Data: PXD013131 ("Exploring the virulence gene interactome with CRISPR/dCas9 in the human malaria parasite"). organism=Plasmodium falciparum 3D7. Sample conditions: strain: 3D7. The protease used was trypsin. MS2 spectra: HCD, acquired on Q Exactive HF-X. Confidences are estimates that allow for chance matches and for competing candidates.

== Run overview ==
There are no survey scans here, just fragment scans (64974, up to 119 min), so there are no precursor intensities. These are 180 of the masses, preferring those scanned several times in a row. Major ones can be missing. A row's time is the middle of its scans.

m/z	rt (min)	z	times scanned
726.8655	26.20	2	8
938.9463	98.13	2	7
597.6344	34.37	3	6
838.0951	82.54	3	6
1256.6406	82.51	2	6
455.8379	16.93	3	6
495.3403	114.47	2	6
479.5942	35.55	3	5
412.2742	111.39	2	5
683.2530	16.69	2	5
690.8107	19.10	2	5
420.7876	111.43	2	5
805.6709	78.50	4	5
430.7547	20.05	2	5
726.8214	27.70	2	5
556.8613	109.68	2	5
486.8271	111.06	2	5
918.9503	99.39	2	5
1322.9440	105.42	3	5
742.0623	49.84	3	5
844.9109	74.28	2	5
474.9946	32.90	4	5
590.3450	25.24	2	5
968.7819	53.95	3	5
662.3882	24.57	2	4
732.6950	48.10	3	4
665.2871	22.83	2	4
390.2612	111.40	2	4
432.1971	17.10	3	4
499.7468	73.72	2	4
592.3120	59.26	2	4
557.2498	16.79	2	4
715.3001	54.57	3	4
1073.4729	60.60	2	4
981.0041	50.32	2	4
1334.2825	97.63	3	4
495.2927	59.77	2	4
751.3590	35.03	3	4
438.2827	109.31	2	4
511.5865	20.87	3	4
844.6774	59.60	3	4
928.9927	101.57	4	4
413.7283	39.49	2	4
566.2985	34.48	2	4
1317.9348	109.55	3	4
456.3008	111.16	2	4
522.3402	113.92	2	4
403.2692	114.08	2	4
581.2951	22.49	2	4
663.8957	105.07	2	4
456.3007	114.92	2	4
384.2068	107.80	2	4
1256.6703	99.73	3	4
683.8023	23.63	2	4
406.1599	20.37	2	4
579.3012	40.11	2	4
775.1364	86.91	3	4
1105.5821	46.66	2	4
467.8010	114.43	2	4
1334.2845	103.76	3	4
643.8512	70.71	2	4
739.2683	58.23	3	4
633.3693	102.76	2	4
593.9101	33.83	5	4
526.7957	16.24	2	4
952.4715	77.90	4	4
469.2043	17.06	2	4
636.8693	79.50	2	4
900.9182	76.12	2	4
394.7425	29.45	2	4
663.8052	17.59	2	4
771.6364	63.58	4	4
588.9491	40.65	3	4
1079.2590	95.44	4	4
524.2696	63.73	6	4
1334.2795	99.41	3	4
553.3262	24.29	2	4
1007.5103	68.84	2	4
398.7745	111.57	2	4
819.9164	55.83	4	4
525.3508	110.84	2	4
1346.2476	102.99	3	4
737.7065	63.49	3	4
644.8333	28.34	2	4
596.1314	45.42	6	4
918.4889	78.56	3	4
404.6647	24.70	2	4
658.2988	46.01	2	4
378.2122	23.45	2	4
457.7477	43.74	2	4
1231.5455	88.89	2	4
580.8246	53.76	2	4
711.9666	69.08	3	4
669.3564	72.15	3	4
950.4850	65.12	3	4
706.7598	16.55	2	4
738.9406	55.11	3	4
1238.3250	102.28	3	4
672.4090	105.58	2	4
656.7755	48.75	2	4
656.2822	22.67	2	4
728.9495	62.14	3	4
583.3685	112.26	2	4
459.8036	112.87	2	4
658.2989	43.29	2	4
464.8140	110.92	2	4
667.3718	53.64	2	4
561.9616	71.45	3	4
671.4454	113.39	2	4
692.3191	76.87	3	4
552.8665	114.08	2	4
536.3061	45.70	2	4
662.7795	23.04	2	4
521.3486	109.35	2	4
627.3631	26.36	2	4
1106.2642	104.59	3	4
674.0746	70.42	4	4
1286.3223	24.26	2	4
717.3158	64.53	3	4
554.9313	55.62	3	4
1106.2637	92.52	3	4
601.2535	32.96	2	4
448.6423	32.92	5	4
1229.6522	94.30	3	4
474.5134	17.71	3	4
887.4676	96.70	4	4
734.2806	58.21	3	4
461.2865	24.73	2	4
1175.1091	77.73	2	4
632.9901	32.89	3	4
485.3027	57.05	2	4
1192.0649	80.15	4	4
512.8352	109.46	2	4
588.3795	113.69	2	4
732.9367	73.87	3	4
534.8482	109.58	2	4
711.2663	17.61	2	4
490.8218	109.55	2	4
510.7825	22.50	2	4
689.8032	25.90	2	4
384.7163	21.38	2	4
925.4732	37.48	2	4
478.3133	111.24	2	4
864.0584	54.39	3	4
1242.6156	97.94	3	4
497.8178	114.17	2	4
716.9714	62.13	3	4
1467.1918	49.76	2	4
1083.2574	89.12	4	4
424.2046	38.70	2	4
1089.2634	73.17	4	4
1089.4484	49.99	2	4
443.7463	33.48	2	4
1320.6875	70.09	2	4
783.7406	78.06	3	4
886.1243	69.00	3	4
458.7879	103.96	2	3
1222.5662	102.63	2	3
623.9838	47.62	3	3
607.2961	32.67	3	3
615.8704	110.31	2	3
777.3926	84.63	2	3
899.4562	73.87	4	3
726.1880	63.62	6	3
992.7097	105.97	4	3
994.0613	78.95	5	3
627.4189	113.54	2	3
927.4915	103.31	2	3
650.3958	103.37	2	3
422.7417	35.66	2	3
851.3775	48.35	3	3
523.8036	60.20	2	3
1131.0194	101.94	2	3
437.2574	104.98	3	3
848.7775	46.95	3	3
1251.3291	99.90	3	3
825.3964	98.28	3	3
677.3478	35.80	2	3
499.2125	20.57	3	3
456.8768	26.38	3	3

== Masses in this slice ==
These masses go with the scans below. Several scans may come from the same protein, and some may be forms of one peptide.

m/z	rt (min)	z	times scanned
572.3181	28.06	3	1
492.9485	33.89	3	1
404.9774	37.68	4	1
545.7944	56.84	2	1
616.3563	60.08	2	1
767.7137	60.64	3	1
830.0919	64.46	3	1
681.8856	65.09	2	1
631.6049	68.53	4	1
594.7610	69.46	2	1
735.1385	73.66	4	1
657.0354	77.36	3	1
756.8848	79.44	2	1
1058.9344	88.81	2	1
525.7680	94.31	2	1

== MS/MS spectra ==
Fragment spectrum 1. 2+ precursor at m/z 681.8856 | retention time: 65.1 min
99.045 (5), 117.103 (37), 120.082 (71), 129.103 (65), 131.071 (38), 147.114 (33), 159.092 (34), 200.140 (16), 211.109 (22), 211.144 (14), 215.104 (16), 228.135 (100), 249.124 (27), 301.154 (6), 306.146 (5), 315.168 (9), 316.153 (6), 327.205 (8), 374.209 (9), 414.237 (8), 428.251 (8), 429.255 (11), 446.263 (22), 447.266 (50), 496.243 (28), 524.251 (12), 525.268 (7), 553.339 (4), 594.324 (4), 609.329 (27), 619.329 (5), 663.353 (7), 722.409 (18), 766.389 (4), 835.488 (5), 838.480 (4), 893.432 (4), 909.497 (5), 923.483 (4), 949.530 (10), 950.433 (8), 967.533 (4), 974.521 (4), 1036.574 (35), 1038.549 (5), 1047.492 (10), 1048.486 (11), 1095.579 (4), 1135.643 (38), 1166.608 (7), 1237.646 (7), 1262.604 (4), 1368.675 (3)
ID: VQVSNLILGYEK 0.99
Peaks accounted for: 147.11 y1, 496.24 y4, 609.33 y5, 722.41 y6, 835.49 y7, 949.53 y8, 1036.57 y9, 1135.64 y10, 228.14 b2, 327.21 b3, 414.24 b4, 129.10 y1-H2O, 211.11 b2-NH3, 200.14 a2, 301.15 int. VSN, 315.17 int. QVS, 428.25 int. SNLI

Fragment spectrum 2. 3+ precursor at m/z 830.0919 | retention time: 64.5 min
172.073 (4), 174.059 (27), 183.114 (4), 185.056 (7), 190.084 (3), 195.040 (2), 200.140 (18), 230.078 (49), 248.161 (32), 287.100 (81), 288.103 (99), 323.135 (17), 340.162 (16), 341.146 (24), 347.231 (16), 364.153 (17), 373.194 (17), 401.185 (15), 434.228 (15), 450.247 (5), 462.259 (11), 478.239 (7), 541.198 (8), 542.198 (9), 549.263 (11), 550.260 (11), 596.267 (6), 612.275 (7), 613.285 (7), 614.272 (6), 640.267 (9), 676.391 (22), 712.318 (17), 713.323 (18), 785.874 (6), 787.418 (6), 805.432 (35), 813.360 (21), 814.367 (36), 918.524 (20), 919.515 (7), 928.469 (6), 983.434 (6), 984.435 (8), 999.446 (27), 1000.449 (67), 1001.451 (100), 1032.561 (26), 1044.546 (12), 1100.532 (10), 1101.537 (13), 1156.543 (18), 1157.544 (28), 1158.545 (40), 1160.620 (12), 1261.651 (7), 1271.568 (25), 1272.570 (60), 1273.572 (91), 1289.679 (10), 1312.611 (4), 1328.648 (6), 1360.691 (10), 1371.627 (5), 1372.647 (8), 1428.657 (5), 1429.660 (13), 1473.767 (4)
ID: [Acetyl]-MNINEKDKLAEQNLETLDVTK 0.99
Peaks accounted for: 248.16 y2, 347.23 y3, 462.26 y4, 676.39 y6, 805.43 y7, 918.52 y8, 1032.56 y9, 1160.62 y10, 1289.68 y11, 1360.69 y12, 1473.77 y13, 1044.55 y18^2+, 174.06 b1, 288.10 b2, 401.19 b3, 1328.65 b11, 785.87 b13^2+, 787.42 y7-H2O, 373.19 a3

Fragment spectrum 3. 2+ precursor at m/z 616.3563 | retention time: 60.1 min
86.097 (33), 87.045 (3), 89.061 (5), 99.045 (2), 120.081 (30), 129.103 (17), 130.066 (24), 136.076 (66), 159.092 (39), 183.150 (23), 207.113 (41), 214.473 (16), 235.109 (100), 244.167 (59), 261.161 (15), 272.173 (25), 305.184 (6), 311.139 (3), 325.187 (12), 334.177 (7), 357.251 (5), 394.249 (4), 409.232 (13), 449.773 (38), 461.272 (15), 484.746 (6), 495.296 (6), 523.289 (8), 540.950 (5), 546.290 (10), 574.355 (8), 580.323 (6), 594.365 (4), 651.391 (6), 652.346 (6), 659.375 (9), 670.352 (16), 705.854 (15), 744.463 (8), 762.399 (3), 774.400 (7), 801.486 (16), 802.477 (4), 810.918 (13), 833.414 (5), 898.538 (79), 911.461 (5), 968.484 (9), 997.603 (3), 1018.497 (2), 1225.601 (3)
ID: YAVPGGLIGVGTK 0.99
Peaks accounted for: 305.18 y3, 461.27 y5, 574.36 y6, 744.46 y8, 801.49 y9, 898.54 y10, 449.77 y10^2+, 997.60 y11, 235.11 b2, 334.18 b3, 129.10 y1-H2O, 207.11 a2, 325.19 int. AVPG, 495.30 int. PGGLIG, 86.10 immonium L/I, 136.08 immonium Y

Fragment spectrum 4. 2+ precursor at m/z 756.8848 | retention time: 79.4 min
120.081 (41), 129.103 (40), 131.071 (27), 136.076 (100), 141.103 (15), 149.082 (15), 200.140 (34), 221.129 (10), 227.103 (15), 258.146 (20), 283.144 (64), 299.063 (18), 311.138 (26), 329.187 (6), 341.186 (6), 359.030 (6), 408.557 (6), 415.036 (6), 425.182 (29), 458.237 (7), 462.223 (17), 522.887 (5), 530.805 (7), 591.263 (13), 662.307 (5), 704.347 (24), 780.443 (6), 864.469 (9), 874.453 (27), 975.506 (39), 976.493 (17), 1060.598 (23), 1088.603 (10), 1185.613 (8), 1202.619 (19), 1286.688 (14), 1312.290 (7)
ID: YFNLTGILEGEEK 0.99
Peaks accounted for: 462.22 y4, 591.26 y5, 704.35 y6, 874.45 y8, 975.51 y9, 1088.60 y10, 1202.62 y11, 311.14 b2, 425.18 b3, 129.10 y1-H2O, 258.15 y2-H2O, 1185.61 y11-NH3, 283.14 a2, 120.08 immonium F, 136.08 immonium Y

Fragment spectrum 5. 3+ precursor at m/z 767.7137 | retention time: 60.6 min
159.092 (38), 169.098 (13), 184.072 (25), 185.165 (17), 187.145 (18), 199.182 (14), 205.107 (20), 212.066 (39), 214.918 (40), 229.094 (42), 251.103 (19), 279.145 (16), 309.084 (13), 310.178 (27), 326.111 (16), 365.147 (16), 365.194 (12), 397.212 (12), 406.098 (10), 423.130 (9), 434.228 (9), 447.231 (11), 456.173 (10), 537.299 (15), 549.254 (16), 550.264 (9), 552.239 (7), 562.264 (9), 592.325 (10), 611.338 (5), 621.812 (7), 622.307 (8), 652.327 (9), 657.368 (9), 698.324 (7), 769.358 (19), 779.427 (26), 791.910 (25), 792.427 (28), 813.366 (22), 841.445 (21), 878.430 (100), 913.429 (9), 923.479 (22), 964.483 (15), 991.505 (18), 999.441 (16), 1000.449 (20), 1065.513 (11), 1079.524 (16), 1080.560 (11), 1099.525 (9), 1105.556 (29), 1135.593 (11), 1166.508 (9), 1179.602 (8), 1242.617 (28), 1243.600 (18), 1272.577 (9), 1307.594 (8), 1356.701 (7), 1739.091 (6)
ID: NNNNYVLNIHNIPEDNLYK 0.99
Peaks accounted for: 310.18 y2, 537.30 y4, 652.33 y5, 878.43 y7, 991.51 y8, 1105.56 y9, 1242.62 y10, 621.81 y10^2+, 791.91 y13^2+, 841.45 y14^2+, 229.09 b2, 212.07 b2-NH3, 326.11 b3-NH3, 365.19 int. NIH, 456.17 int. PEDN

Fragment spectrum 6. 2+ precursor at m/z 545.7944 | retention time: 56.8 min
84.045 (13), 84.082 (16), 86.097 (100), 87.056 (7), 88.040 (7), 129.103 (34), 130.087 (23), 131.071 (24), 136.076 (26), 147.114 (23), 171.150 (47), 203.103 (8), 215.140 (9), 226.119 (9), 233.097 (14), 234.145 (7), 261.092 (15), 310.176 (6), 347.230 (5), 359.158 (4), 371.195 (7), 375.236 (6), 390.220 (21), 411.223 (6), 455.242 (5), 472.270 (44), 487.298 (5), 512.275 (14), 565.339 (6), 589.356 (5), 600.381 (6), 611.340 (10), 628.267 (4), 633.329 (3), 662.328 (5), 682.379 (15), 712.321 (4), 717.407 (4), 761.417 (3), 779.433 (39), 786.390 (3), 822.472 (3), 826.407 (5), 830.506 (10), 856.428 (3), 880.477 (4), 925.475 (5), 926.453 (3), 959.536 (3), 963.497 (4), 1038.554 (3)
ID: MELQEIISK 0.99
Peaks accounted for: 147.11 y1, 234.15 y2, 347.23 y3, 589.36 y5, 717.41 y6, 830.51 y7, 959.54 y8, 261.09 b2, 129.10 y1-H2O, 130.09 y1-NH3, 926.45 b8-H2O, 233.10 a2, 371.20 int. ELQ, 84.05 immonium E-H2O, 84.08 immonium K-NH3, 86.10 immonium L/I

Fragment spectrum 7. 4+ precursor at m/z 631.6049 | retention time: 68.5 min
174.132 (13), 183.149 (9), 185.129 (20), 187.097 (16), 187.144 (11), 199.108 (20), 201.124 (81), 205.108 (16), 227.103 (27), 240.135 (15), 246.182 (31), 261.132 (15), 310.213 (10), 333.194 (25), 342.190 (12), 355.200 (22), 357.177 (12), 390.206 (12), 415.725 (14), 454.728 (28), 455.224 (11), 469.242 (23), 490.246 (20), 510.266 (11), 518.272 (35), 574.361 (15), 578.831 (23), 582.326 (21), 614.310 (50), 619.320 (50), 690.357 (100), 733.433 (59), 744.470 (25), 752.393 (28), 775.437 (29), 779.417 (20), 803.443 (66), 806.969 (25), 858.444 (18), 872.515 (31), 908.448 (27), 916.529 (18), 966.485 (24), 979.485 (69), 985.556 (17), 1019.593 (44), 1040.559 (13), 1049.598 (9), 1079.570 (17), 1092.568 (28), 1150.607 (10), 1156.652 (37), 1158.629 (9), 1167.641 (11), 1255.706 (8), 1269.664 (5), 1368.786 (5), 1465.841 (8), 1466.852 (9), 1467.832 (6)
ID: VTPEKNIEFPLVHFQAVTQVVK 0.99
Peaks accounted for: 246.18 y2, 574.36 y5, 744.47 y7, 872.52 y8, 1019.59 y9, 1156.65 y10, 578.83 y10^2+, 1255.71 y11, 1368.79 y12, 1465.84 y13, 733.43 y13^2+, 806.97 y14^2+, 201.12 b2, 1040.56 b9-H2O, 310.21 int. PLV, 355.20 int. PEK, 357.18 int. NIE, 390.21 int. IEF, 469.24 int. PEKN, 582.33 int. PEKNI, 1466.85 y13 M+1

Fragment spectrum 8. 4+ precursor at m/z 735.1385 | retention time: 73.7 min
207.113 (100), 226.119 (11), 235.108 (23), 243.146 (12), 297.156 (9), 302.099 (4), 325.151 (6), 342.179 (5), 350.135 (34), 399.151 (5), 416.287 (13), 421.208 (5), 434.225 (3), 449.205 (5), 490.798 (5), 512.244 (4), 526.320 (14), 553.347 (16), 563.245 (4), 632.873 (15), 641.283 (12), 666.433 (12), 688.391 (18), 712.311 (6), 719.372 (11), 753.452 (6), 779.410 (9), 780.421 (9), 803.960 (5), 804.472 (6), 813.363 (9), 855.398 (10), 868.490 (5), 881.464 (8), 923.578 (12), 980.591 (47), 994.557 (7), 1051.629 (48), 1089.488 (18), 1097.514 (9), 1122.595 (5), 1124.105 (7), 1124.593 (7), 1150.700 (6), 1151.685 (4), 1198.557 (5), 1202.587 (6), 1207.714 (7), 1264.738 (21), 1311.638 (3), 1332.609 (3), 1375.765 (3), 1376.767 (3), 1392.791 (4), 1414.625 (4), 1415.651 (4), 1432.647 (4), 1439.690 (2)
ID: SFDVNKPGEDIETLQGGVAGGSILHGVLK 0.99
Peaks accounted for: 416.29 y4, 553.35 y5, 666.43 y6, 923.58 y9, 980.59 y10, 490.80 y10^2+, 1051.63 y11, 526.32 y11^2+, 1150.70 y12, 1207.71 y13, 1264.74 y14, 632.87 y14^2+, 1392.79 y15, 753.45 y16^2+, 803.96 y17^2+, 868.49 y18^2+, 1124.11 y23^2+, 235.11 b2, 350.14 b3, 449.21 b4, 563.25 b5, 1089.49 b10, 1432.65 b13, 1375.77 y15-NH3, 688.39 y15-NH3^2+, 1415.65 b13-NH3, 207.11 a2, 421.21 a4, 243.15 int. NK, 302.10 int. GED, 342.18 int. QGGV, 399.15 int. PGED, 641.28 int. PGEDIE, 1376.77 y15-NH3 M+1

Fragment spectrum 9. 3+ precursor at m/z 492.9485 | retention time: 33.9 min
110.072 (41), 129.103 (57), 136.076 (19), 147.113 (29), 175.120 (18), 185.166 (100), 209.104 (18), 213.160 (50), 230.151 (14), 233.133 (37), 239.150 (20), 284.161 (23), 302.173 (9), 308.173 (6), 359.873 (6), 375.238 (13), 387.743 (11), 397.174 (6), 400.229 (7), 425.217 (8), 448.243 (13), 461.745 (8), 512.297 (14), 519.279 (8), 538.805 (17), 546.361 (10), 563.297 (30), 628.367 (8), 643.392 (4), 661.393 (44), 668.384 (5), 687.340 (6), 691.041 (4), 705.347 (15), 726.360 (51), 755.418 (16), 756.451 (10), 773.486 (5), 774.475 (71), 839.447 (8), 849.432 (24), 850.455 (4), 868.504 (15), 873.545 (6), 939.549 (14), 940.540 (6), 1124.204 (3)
ID: STLVHAISGVHTVR 0.99
Peaks accounted for: 175.12 y1, 375.24 y3, 512.30 y4, 668.38 y6, 755.42 y7, 868.50 y8, 939.55 y9, 538.81 y10^2+, 302.17 b3, 284.16 b3-H2O, 308.17 int. VHA, 110.07 immonium H

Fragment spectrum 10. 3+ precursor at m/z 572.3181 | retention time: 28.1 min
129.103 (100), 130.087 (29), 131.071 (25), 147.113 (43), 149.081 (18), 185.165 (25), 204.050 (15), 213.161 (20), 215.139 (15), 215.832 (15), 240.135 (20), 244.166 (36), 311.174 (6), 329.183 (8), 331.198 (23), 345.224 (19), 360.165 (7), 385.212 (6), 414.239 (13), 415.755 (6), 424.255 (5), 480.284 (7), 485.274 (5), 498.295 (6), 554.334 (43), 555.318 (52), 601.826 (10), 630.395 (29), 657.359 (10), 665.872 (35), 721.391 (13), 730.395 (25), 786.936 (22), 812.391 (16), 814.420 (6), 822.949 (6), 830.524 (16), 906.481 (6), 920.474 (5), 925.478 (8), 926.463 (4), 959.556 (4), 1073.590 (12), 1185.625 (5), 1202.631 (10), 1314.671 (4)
ID: AALEKENESLKNQLK 0.99
Peaks accounted for: 147.11 y1, 630.40 y5, 415.76 y7^2+, 959.56 y8, 480.28 y8^2+, 1073.59 y9, 1202.63 y10, 601.83 y10^2+, 665.87 y11^2+, 730.40 y12^2+, 786.94 y13^2+, 385.21 b4, 129.10 y1-H2O, 130.09 y1-NH3, 485.27 y4-NH3, 1185.63 y10-NH3, 657.36 y11-NH3^2+, 721.39 y12-H2O^2+

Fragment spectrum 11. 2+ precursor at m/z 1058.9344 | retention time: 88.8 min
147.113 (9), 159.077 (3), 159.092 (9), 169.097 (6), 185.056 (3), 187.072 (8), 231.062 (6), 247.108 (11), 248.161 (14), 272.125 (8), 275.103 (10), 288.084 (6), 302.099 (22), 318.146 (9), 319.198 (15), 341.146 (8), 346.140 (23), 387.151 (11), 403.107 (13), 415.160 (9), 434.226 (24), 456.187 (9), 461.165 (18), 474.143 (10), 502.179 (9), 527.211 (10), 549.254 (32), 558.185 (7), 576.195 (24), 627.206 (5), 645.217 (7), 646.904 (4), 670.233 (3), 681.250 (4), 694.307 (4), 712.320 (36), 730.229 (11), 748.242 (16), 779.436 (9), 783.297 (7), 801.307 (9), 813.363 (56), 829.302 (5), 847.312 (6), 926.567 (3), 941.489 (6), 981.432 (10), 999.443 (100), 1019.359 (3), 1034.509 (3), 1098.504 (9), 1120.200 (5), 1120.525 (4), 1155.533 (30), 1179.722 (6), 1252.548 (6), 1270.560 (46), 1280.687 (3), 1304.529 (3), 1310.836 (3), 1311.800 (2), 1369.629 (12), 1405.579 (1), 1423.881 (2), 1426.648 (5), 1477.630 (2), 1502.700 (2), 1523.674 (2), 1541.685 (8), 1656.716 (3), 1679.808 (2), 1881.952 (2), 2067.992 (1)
ID: no reliable match

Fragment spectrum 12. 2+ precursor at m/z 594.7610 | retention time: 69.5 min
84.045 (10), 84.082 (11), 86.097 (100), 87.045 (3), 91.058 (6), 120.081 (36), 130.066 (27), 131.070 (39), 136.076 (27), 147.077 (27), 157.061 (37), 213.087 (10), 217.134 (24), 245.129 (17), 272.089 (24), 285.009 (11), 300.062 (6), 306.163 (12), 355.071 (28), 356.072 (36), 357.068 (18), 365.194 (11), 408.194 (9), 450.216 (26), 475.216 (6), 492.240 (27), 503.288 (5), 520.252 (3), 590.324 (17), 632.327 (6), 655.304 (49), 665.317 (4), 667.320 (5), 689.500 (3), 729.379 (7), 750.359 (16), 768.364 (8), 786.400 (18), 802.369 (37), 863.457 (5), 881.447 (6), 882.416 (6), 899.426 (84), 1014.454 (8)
ID: SSDPFYWMR 0.99
Peaks accounted for: 306.16 y2, 492.24 y3, 655.30 y4, 802.37 y5, 899.43 y6, 450.22 y6^2+, 1014.45 y7, 475.22 y3-NH3, 157.06 b2-H2O, 272.09 b3-H2O, 147.08 a2, 213.09 int. DP, 217.13 int. PF-CO, 245.13 int. PF, 408.19 int. PFY, 120.08 immonium F, 136.08 immonium Y
Looks chimeric with: DHPLGFTILGPEENIK, charge 3, m/z 593.98; its peaks: 520.25 b5, 632.33 y5, 667.32 b6, 729.38 y6, 768.36 b7, 786.40 y7

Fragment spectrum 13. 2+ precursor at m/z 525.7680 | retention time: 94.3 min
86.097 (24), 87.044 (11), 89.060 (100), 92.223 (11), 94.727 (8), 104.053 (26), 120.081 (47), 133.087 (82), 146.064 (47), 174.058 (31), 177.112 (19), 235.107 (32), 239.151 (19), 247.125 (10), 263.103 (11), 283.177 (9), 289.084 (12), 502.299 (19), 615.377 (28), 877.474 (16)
ID: [Acetyl]-MDFLNQIK 0.98
Peaks accounted for: 502.30 y4, 615.38 y5, 877.47 y7, 174.06 b1, 289.08 b2, 146.06 a1, 235.11 int. DF-CO, 263.10 int. DF, 86.10 immonium L/I, 104.05 immonium M, 120.08 immonium F

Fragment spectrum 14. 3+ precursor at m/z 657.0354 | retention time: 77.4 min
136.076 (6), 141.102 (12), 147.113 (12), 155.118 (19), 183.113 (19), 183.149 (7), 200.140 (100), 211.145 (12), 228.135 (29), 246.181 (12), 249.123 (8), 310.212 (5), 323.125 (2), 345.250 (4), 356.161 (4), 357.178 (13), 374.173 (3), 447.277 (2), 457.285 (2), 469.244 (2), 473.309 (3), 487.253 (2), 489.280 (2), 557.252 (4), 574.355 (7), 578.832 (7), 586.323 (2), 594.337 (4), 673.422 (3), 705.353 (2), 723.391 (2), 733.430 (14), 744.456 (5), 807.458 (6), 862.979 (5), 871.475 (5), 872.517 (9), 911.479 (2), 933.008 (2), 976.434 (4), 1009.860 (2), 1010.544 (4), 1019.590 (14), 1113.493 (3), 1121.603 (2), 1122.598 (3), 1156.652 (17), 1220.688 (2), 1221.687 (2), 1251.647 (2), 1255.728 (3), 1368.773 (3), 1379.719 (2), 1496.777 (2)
Compared with scan 7, this peptide measures about 554.31 Da lighter. The peaks in common include that scan's y5, y7, y8, y9, y10, y10^2+, y11 and y13^2+.
ID: NIEFPLVHFQAVTQVVK 0.99
Peaks accounted for: 147.11 y1, 246.18 y2, 345.25 y3, 473.31 y4, 574.36 y5, 673.42 y6, 744.46 y7, 872.52 y8, 1019.59 y9, 1156.65 y10, 578.83 y10^2+, 1255.73 y11, 733.43 y13^2+, 871.48 y15^2+, 228.14 b2, 357.18 b3, 1496.78 b13, 862.98 y15-NH3^2+, 200.14 a2, 183.15 int. PL-CO, 211.15 int. PL, 310.21 int. PLV, 356.16 int. EFP-H2O, 374.17 int. EFP, 487.25 int. IEFP, 594.34 int. PLVHF

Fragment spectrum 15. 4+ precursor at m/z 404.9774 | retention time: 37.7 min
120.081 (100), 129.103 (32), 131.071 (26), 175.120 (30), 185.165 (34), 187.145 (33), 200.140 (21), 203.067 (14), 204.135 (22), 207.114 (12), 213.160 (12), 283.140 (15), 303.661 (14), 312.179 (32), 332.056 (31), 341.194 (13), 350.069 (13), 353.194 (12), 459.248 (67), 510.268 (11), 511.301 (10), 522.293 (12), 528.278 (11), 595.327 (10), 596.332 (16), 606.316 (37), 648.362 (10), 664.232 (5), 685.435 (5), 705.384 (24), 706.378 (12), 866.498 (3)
ID: QATINLGTIGHVAHGK 0.90
Peaks accounted for: 204.14 y2, 341.19 y3, 511.30 y5, 648.36 y6, 705.38 y7, 353.19 y7^2+, 528.28 b5, 129.10 y1-H2O, 283.14 b3-H2O, 510.27 b5-H2O

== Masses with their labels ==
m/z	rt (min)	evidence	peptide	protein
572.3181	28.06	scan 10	AALEKENESLKNQLK	Vesicle-associated membrane protein, putative (Q8IL71)
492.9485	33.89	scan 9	STLVHAISGVHTVR	protein-synthesizing GTPase (Q8ILY9)
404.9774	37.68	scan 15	QATINLGTIGHVAHGK	protein-synthesizing GTPase (Q8ILY9)
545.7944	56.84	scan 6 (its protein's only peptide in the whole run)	MELQEIISK	Exonuclease 1 (Q8IBK1) (rests on one peptide)
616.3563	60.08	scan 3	YAVPGGLIGVGTK	protein-synthesizing GTPase (Q8ILY9)
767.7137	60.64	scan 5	NNNNYVLNIHNIPEDNLYK	Coatomer alpha subunit, putative (C6KSR5)
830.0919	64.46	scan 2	[Acetyl]-MNINEKDKLAEQNLETLDVTK	protein-synthesizing GTPase (Q8ILY9)
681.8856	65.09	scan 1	VQVSNLILGYEK	Uncharacterized protein (A0A5K1K907)
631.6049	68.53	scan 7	VTPEKNIEFPLVHFQAVTQVVK	Vesicle-associated membrane protein, putative (Q8IL71)
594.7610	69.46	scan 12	SSDPFYWMR	Protein transport protein SEC61 subunit alpha (Q8IDN6)
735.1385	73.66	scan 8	SFDVNKPGEDIETLQGGVAGGSILHGVLK	protein-synthesizing GTPase (Q8ILY9)
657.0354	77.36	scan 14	NIEFPLVHFQAVTQVVK	Vesicle-associated membrane protein, putative (Q8IL71)
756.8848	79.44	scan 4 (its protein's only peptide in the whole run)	YFNLTGILEGEEK	Uncharacterized protein (Q8ILA8) (rests on one peptide)
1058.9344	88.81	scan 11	no label	-
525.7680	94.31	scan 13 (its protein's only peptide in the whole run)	[Acetyl]-MDFLNQIK	Bax inhibitor 1, putative (Q8IKN3) (rests on one peptide)

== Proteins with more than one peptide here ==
- Scans 2, 3, 8, 9 and 15: 5 peptides of protein-synthesizing GTPase (PF3D7_1410600, Q8ILY9). These scans cover residues 1-21, 33-62, 255-283 and 324-336 of its 465 residues.
- Scans 7, 10 and 14: 3 peptides of Vesicle-associated membrane protein, putative (PF3D7_1439800, Q8IL71). These scans cover residues 6-27 and 194-208 of its 241 residues.